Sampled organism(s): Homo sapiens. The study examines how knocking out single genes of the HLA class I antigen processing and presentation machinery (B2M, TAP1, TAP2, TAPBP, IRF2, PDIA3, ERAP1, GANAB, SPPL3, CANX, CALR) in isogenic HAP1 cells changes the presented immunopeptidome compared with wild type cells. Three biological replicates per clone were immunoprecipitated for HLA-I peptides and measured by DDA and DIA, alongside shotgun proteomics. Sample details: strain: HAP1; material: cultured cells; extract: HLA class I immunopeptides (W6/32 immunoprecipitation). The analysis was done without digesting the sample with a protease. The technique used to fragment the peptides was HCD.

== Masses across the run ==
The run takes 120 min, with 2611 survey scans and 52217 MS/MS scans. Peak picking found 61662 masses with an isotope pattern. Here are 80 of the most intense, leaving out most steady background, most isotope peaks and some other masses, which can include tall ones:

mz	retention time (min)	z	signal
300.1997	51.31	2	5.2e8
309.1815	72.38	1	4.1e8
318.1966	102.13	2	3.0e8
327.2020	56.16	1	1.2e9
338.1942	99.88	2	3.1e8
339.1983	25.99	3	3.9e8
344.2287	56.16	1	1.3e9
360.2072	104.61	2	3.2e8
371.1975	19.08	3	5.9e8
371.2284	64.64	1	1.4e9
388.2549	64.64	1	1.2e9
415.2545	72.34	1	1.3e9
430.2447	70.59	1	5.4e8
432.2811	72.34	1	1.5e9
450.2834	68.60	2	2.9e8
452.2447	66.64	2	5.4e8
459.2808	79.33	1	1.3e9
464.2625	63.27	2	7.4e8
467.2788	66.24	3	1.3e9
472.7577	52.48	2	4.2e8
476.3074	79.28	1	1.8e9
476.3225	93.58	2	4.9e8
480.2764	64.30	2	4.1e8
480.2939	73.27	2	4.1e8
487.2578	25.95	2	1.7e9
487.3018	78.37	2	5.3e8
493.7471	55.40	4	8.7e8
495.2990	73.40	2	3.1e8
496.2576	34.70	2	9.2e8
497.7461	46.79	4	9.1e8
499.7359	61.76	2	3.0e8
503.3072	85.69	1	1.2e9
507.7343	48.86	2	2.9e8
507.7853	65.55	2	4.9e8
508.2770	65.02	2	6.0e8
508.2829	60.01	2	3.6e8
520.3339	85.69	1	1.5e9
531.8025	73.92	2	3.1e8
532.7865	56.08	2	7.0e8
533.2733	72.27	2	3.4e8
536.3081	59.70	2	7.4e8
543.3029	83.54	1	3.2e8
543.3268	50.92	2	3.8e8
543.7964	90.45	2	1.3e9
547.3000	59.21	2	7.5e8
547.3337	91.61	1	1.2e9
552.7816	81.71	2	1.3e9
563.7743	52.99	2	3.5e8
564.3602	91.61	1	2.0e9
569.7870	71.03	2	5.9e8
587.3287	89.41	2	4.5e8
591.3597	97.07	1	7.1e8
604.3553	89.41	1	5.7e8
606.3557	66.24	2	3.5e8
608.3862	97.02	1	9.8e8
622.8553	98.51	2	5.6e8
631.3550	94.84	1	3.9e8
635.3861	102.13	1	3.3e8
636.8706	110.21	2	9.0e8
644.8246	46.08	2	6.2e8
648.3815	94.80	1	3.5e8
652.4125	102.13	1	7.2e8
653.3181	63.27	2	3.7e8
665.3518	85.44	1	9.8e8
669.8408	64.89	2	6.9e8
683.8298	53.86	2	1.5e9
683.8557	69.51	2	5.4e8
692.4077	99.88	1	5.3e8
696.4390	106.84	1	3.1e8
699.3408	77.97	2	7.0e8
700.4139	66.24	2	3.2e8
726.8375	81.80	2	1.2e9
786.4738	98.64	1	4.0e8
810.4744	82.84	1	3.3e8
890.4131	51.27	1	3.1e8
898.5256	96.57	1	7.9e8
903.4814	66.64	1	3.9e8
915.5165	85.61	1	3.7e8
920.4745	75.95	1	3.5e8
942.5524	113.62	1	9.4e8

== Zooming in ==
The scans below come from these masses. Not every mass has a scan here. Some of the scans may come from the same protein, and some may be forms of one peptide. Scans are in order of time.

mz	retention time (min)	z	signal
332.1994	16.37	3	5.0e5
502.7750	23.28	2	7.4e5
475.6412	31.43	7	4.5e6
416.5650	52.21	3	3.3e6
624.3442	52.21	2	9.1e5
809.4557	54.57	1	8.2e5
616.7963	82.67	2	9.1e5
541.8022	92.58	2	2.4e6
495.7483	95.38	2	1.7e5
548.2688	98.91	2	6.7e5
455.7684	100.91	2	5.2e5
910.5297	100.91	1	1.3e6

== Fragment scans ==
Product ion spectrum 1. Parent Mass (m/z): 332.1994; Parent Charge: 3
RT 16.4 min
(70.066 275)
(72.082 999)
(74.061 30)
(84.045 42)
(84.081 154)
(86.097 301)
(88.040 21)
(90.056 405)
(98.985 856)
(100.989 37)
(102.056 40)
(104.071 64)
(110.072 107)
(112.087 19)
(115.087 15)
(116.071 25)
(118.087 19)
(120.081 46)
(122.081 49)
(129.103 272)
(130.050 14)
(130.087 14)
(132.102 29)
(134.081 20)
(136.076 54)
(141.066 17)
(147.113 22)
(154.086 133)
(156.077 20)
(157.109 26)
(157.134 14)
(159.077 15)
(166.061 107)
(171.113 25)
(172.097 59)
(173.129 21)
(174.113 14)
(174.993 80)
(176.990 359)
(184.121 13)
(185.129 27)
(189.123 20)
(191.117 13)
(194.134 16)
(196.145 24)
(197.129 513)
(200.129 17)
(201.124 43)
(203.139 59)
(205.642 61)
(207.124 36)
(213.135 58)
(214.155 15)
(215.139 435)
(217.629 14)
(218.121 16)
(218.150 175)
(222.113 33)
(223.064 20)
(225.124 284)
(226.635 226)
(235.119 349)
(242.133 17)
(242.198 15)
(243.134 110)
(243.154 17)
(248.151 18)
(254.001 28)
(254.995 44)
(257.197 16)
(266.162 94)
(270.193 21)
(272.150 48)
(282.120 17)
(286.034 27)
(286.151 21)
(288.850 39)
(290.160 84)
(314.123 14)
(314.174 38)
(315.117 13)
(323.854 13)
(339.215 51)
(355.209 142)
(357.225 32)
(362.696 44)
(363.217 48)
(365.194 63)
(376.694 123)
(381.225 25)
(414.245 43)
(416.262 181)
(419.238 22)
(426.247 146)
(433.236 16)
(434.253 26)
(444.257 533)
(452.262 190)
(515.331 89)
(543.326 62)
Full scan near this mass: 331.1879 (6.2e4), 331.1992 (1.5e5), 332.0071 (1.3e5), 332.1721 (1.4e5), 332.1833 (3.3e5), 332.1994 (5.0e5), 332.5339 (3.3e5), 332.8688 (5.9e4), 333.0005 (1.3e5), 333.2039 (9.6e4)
Best hit: RLSSVPHKA - confident, 99%
Matched peaks: 72.08 is imm(V); 444.26 is b4; 90.06 is y1; 86.10 is imm(L/I); 70.07 is imm(P); 226.64 is y4++; 452.26 is y4; 416.26 is a4; 218.15 is y2; 84.08 is imm(K-NH3); 426.25 is b4-H2O; 355.21 is y3; 110.07 is imm(H); 515.33 is a5; 543.33 is b5; 339.22 is b3-H2O; 363.22 is internal-PHK; 201.12 is y2-NH3; 357.23 is b3; 434.25 is y4-H2O; 270.19 is b2; 112.09 is imm(R-NH3); 218.12 is y4-NH3++; 242.20 is a2

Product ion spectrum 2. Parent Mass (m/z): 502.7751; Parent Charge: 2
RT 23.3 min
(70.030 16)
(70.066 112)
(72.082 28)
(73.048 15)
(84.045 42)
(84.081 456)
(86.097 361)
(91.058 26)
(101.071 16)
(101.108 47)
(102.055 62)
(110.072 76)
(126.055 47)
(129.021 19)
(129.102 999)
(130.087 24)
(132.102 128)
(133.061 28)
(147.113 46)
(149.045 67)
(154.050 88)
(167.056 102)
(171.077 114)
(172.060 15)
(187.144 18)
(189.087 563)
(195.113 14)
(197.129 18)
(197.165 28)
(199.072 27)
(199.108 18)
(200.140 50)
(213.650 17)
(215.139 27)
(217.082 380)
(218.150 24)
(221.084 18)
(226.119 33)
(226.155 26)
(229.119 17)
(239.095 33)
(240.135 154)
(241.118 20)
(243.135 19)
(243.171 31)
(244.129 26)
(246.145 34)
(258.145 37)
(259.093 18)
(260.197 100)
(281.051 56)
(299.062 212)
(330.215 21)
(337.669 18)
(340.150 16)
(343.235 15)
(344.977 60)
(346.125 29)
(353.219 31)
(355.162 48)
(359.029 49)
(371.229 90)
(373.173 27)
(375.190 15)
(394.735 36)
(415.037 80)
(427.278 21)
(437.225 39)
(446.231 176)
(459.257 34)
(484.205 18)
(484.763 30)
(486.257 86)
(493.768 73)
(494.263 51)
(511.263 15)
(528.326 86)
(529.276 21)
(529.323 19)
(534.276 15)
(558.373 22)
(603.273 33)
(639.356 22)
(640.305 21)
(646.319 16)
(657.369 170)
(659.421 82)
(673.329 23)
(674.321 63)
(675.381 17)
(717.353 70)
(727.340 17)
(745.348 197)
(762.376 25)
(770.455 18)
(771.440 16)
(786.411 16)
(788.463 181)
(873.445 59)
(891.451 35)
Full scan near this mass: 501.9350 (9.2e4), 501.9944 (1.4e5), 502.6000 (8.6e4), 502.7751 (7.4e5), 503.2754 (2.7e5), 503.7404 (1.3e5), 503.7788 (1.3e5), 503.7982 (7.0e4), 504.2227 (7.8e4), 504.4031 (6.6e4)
Best hit: SEETRAAKL - confident, 99%
Matched peaks: 189.09 is a2; 84.08 is imm(K-NH3); 217.08 is b2; 86.10 is imm(L/I); 745.35 is b7; 788.46 is y7; 132.10 is y1; 260.20 is y2; 659.42 is y6; 493.77 is prec-H2O++; 717.35 is a7; 102.06 is imm(E); 873.45 is b8; 494.26 is prec-NH3++; 101.11 is imm(K); 84.05 is imm(E-H2O); 437.23 is b8++; 394.74 is y7++; 459.26 is y8++; 603.27 is b5; 243.17 is y2-NH3; 346.13 is b3; 199.07 is b2-H2O; 558.37 is y5; 330.22 is y6++; 427.28 is internal-RAAK; 770.46 is y7-H2O; 727.34 is b7-H2O; 771.44 is y7-NH3

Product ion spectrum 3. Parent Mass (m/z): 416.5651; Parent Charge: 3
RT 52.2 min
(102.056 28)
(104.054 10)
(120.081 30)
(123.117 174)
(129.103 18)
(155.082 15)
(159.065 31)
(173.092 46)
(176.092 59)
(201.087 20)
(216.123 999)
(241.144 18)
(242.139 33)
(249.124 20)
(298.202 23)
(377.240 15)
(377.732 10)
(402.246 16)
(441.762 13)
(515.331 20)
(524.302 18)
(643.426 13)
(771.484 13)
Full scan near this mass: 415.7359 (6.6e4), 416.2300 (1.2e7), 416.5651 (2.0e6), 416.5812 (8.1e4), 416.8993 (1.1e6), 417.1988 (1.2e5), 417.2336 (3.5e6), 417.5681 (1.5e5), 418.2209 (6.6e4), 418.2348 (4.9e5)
Best hit: AEFEQKINRL - probable, 90%
Matched peaks: 173.09 is a2; 120.08 is imm(F); 102.06 is imm(E); 515.33 is y4; 201.09 is b2; 524.30 is y8++; 402.25 is y3; 441.76 is y7-H2O++; 771.48 is y6; 643.43 is y5; 377.73 is y6-NH3++

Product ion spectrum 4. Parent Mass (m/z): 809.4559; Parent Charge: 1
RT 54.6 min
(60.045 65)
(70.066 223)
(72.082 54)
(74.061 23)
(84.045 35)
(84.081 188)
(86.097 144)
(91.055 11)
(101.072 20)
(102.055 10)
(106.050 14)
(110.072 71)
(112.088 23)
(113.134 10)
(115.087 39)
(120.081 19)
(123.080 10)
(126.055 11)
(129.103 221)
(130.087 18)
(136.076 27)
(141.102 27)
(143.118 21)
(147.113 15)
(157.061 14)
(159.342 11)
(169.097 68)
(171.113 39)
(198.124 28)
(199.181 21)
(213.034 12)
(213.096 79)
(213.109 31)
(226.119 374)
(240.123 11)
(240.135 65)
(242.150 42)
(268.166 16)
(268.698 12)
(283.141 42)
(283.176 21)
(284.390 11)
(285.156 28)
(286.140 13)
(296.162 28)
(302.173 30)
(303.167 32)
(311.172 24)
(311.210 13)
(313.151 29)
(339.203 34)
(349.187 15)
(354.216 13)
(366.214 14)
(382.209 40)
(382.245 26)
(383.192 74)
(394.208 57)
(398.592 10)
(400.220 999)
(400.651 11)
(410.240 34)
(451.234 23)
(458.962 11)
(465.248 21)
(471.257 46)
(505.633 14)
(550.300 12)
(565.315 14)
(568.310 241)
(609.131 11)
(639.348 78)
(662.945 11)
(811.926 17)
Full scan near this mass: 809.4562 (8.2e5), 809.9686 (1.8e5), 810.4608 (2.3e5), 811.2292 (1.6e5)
Best hit: AVAPAPQGV - probable, 95%
Matched peaks: 400.22 is y4; 226.12 is internal-PQ; 568.31 is y6; 70.07 is imm(P); 639.35 is y7; 383.19 is y4-NH3; 169.10 is internal-AP; 240.14 is internal-APA; 394.21 is internal-PAPQ; 72.08 is imm(V); 471.26 is y5; 283.14 is internal-PQG; 242.15 is b3; 382.21 is y4-H2O; 171.11 is b2; 84.05 is imm(Q-NH3); 339.20 is b4; 410.24 is b5; 303.17 is y3; 285.16 is y3-H2O; 198.12 is internal-PQ-CO; 141.10 is internal-AP-CO; 382.25 is a5; 451.23 is internal-PAPQG; 143.12 is a2; 101.07 is imm(Q); 268.17 is internal-VAP; 311.21 is a4

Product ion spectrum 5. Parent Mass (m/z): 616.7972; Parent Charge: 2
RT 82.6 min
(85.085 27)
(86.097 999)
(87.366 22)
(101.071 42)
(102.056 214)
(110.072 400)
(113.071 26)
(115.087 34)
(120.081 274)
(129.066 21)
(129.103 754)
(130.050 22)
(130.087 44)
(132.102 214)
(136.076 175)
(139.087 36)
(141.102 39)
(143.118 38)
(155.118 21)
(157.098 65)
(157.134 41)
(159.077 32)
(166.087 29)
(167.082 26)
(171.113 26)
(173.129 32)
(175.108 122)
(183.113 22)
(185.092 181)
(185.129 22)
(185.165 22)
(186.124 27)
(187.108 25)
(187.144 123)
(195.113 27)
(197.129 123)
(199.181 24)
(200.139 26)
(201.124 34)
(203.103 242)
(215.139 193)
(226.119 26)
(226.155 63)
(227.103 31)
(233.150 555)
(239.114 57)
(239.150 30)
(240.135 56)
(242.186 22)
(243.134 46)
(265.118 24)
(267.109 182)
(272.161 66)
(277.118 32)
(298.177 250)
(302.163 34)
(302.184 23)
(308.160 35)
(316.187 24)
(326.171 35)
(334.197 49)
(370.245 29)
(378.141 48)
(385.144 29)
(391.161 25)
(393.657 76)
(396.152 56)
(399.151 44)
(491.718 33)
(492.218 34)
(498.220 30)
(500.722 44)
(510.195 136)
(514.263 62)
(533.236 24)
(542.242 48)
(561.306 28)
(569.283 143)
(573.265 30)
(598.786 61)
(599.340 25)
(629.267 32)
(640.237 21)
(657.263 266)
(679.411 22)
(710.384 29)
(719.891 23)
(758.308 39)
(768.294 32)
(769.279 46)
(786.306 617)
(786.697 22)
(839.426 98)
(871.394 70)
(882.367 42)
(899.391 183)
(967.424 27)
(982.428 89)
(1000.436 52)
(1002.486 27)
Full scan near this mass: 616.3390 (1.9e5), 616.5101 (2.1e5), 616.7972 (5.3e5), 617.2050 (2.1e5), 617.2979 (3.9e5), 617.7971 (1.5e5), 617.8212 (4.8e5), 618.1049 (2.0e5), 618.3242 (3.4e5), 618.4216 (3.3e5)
Best hit: HEENFEITTL - confident, 99%
Matched peaks: 86.10 is imm(L/I); 786.31 is b6; 233.15 is y2; 110.07 is imm(H); 120.08 is imm(F); 657.26 is b5; 203.10 is internal-TT; 102.06 is imm(E); 132.10 is y1; 215.14 is y2-H2O; 899.39 is b7; 267.11 is b2; 185.09 is internal-TT-H2O; 510.20 is b4; 175.11 is internal-TT-CO; 982.43 is b8-H2O; 393.66 is b6++; 871.39 is a7; 239.11 is a2; 396.15 is b3; 1000.44 is b8; 334.20 is y3; 542.24 is b9-H2O++; 378.14 is b3-H2O; 243.13 is internal-EI; 769.28 is b6-NH3; 500.72 is b8++; 882.37 is b7-NH3; 758.31 is a6; 492.22 is b8-H2O++ isotope; 491.72 is b8-H2O++; 629.27 is a5; 277.12 is internal-FE; 768.29 is b6-H2O; 385.14 is b6-NH3++; 391.16 is internal-ENF; 316.19 is y3-H2O; 640.24 is b5-NH3

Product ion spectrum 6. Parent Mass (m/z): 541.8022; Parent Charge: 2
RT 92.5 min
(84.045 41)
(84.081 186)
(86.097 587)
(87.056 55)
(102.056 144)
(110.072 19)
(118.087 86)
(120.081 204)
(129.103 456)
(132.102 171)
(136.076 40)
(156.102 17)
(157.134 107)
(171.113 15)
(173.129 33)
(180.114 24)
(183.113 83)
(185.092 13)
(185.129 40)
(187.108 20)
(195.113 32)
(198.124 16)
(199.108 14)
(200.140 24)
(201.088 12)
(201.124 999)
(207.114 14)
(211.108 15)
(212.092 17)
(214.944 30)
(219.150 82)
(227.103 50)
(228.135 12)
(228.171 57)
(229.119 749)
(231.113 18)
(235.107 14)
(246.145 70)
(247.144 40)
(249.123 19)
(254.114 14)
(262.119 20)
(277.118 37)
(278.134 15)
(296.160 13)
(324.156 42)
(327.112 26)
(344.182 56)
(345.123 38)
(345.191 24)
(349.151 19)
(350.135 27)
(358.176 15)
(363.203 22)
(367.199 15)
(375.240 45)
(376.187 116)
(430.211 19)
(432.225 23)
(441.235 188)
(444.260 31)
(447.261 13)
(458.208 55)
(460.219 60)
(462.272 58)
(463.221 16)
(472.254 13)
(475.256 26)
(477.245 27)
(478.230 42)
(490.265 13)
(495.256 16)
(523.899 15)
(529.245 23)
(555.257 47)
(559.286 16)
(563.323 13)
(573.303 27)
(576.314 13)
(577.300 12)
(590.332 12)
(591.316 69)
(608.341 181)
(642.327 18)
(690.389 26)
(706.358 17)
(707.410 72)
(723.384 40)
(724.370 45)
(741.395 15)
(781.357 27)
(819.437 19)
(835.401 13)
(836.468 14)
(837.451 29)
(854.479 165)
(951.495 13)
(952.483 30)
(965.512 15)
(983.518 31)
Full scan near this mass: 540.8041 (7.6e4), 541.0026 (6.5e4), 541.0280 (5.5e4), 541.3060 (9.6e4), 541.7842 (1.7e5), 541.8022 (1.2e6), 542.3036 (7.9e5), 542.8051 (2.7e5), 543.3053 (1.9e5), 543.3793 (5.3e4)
Best hit: VEFVKSFNL - confident, 99%
Matched peaks: 201.12 is a2; 229.12 is b2; 86.10 is imm(L/I); 120.08 is imm(F); 84.08 is imm(K-NH3); 608.34 is y5; 132.10 is y1; 854.48 is y7; 102.06 is imm(E); 376.19 is b3; 219.15 is internal-FV-CO; 707.41 is y6; 246.15 is y2; 591.32 is y5-NH3; 462.27 is internal-FVKS; 228.17 is internal-VK; 87.06 is imm(N); 375.24 is internal-FVK; 84.05 is imm(E-H2O); 247.14 is internal-FV; 277.12 is internal-EF; 983.52 is y8; 837.45 is b7; 477.25 is internal-KSFN; 690.39 is b6; 475.26 is b4; 345.19 is internal-KSF-H2O; 363.20 is internal-KSF; 262.12 is internal-FN; 819.44 is b7-H2O; 349.15 is internal-SFN; 249.12 is internal-EF-CO; 463.22 is y4-NH3; 211.11 is b2-H2O; 965.51 is y8-H2O; 358.18 is b3-H2O; 235.11 is internal-SF; 836.47 is y7-H2O; 207.11 is internal-SF-CO; 447.26 is a4; 296.16 is y5-NH3++; 951.50 is b8; 228.14 is y2-H2O; 590.33 is y5-H2O

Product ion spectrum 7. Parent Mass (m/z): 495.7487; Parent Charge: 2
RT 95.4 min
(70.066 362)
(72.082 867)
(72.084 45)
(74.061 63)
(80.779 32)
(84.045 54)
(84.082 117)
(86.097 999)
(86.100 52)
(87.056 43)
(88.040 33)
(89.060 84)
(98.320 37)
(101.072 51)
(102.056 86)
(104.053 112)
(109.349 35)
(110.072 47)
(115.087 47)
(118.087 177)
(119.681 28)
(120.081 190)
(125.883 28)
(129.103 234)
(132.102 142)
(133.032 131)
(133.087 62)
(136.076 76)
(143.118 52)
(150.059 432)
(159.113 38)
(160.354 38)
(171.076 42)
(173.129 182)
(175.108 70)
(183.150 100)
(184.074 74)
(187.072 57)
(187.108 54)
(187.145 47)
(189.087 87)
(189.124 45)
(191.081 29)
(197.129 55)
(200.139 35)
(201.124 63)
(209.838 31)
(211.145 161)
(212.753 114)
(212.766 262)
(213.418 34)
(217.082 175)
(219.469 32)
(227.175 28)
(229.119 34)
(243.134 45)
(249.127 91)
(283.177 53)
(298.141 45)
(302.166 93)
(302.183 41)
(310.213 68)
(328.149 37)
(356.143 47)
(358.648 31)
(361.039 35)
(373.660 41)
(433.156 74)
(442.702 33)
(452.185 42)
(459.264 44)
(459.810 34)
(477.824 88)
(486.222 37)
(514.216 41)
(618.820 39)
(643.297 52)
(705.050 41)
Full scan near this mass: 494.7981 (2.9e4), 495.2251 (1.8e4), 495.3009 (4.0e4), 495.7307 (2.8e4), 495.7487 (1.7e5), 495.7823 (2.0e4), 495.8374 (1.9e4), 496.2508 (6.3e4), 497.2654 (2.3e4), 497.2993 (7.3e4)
Best hit: SETDVPLVM - probable, 95%
Matched peaks: 86.10 is imm(L/I); 72.08 is imm(V); 150.06 is y1; 70.07 is imm(P); 217.08 is b2; 211.15 is internal-PL; 104.05 is imm(M); 183.15 is internal-PL-CO; 249.13 is y2; 189.09 is a2; 102.06 is imm(E); 433.16 is b4; 310.21 is internal-VPL; 74.06 is imm(T); 197.13 is internal-VP; 84.05 is imm(E-H2O); 459.26 is y4; 514.22 is b5-H2O; 88.04 is imm(D)

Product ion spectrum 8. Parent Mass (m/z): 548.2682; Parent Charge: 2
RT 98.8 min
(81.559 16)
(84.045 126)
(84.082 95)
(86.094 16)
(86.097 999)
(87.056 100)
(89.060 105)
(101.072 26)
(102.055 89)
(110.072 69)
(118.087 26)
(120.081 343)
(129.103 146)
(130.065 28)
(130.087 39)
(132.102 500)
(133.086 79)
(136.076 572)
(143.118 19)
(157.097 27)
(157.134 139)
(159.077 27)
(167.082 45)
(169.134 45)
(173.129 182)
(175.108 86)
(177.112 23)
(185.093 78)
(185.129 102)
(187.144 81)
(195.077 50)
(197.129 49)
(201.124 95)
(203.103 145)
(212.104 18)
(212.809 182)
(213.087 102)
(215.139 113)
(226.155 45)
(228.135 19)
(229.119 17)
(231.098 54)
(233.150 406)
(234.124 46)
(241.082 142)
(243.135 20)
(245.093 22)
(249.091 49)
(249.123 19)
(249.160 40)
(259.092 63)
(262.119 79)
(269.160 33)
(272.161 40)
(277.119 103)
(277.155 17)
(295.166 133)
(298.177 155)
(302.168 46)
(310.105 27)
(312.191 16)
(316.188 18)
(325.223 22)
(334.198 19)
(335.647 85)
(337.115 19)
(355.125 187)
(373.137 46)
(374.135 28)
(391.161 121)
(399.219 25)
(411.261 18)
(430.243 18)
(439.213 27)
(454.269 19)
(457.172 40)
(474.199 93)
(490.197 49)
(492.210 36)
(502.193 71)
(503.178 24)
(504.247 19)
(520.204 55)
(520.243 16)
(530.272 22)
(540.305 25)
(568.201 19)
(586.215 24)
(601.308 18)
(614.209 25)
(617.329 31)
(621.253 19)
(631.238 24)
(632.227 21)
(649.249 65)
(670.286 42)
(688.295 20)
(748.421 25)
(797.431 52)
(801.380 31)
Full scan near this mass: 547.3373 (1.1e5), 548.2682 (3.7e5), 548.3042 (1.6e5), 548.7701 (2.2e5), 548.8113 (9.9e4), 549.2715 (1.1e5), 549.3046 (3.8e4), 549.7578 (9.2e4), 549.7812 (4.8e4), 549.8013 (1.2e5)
Compared with scan 5, the neutral mass is about 137.06 Da lighter. Recurring here: scan 5's y1, y2 and y3. Shifted by that mass: that scan's b3 to 259.09 (b2 here), b4 to 373.14 (b3 here), b5 to 520.20 (b4 here), b6 to 649.25 (b5 here).
Best hit: EENFEITTL - confident, 99%
Matched peaks: 86.10 is imm(L/I); 132.10 is y1; 233.15 is y2; 120.08 is imm(F); 355.13 is b3-H2O; 203.10 is internal-TT; 241.08 is b2-H2O; 84.05 is imm(E-H2O); 391.16 is internal-ENF; 215.14 is y2-H2O; 277.12 is internal-FE; 87.06 is imm(N); 102.06 is a1; 175.11 is internal-TT-CO; 262.12 is internal-NF; 185.09 is internal-TT-H2O; 502.19 is b4-H2O; 649.25 is b5; 259.09 is b2; 520.20 is b4; 231.10 is a2; 234.12 is internal-NF-CO; 373.14 is b3; 492.21 is a4; 631.24 is b5-H2O; 503.18 is b4-NH3; 632.23 is b5-NH3; 243.14 is internal-EI; 621.25 is a5; 334.20 is y3; 249.12 is internal-FE-CO; 504.25 is internal-NFEI; 316.19 is y3-H2O

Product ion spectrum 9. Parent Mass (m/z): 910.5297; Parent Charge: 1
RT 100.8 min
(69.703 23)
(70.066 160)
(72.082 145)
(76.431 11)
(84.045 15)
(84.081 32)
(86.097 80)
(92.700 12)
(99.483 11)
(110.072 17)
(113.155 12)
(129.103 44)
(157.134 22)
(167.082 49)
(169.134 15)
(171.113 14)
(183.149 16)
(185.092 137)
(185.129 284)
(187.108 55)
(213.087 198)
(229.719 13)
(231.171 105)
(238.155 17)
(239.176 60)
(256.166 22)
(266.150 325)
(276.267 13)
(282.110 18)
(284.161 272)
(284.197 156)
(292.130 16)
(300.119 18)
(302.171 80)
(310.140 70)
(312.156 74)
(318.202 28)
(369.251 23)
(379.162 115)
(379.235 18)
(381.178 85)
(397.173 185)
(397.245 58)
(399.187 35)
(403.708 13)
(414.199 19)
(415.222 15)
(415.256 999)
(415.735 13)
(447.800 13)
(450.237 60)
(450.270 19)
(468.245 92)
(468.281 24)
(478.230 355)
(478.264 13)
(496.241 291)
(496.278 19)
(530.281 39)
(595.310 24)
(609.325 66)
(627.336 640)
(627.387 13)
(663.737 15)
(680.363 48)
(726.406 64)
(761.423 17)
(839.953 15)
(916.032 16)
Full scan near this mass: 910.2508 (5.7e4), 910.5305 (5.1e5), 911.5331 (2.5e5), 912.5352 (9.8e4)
Best hit: IAVPDPSVL - confident, 99%
Matched peaks: 415.26 is y4; 627.34 is y6; 266.15 is internal-PSV-H2O; 496.24 is internal-PDPSV; 185.13 is b2; 284.16 is internal-PSV; 213.09 is internal-PD; 397.17 is internal-PDPS; 70.07 is imm(P); 284.20 is b3; 72.08 is imm(V); 185.09 is internal-PS; 231.17 is y2; 86.10 is imm(L/I); 312.16 is internal-VPD; 310.14 is internal-PDP; 609.33 is y6-H2O; 726.41 is y7; 397.25 is y4-H2O; 187.11 is internal-SV; 167.08 is internal-PS-H2O; 680.36 is b7; 530.28 is y5; 399.19 is internal-DPSV; 318.20 is y3; 468.28 is a5; 157.13 is a2; 496.28 is b5; 282.11 is internal-DPS-H2O; 300.12 is internal-DPS; 761.42 is b8-H2O; 171.11 is internal-AV; 478.26 is b5-H2O

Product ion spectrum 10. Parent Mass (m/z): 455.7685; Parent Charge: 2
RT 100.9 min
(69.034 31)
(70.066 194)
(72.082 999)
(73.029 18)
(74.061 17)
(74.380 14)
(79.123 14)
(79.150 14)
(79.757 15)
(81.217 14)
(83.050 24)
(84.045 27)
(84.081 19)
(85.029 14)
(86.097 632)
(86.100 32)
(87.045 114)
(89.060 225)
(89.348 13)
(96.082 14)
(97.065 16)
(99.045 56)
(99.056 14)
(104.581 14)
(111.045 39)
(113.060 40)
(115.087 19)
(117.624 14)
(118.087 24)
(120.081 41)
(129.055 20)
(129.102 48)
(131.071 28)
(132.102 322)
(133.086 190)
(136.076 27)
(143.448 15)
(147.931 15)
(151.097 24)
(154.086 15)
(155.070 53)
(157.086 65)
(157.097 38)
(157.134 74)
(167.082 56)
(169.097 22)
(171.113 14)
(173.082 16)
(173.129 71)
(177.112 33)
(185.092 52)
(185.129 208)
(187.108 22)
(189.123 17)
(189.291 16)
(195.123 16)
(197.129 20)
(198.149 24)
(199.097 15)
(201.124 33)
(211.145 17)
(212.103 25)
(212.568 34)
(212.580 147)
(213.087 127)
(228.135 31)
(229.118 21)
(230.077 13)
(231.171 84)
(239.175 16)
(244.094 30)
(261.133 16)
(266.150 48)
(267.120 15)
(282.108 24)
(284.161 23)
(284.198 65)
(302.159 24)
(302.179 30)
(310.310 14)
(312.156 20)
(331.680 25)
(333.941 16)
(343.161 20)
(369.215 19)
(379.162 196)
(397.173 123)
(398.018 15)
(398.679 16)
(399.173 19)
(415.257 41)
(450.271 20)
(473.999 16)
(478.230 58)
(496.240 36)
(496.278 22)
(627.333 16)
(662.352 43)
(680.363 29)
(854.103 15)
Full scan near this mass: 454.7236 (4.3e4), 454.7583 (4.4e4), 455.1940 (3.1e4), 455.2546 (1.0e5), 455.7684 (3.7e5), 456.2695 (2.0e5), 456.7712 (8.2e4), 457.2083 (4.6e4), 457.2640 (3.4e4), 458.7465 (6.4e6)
The same neutral mass as scan 9, in a different charge state and at about the same time. The peaks in common include scan 9's b2, b3, b5, b7, y2, y4 and y6.
Best hit: IAVPDPSVL - probable, 95%
Matched peaks: 72.08 is imm(V); 86.10 is imm(L/I); 132.10 is y1; 185.13 is b2; 70.07 is imm(P); 213.09 is internal-PD; 397.17 is internal-PDPS; 231.17 is y2; 157.13 is a2; 284.20 is b3; 167.08 is internal-PS-H2O; 185.09 is internal-PS; 266.15 is internal-PSV-H2O; 662.35 is b7-H2O; 415.26 is y4; 157.10 is internal-PS-CO; 496.24 is internal-PDPSV; 680.36 is b7; 284.16 is internal-PSV; 187.11 is internal-SV; 496.28 is b5; 169.10 is internal-SV-H2O; 197.13 is internal-VP; 312.16 is internal-VPD; 627.33 is y6; 171.11 is internal-AV

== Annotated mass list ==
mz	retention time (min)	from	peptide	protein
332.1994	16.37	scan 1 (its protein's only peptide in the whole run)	RLSSVPHKA	ATG2B (rests on one peptide)
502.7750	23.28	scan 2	SEETRAAKL	PSRC1
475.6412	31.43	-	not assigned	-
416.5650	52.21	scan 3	AEFEQKINRL	PCM1
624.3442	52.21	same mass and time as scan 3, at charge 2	AEFEQKINRL	PCM1
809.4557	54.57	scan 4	AVAPAPQGV	PSRC1
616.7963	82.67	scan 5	HEENFEITTL	TRNT1
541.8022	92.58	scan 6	VEFVKSFNL	HDAC1
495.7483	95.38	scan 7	SETDVPLVM	CEP295
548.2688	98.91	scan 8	EENFEITTL	TRNT1
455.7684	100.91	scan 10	IAVPDPSVL	SCML2
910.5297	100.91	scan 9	IAVPDPSVL	SCML2

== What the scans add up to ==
- Scans 2 and 4: 2 peptides of Proline/serine-rich coiled-coil protein 1 (PSRC1, Q6PGN9). These scans cover residues 54-62 and 212-220 of its 363 residues.
- Scans 5 and 8: 2 peptides of CCA tRNA nucleotidyltransferase 1, mitochondrial (TRNT1, Q96Q11). These scans cover residues 116-125 of its 434 residues.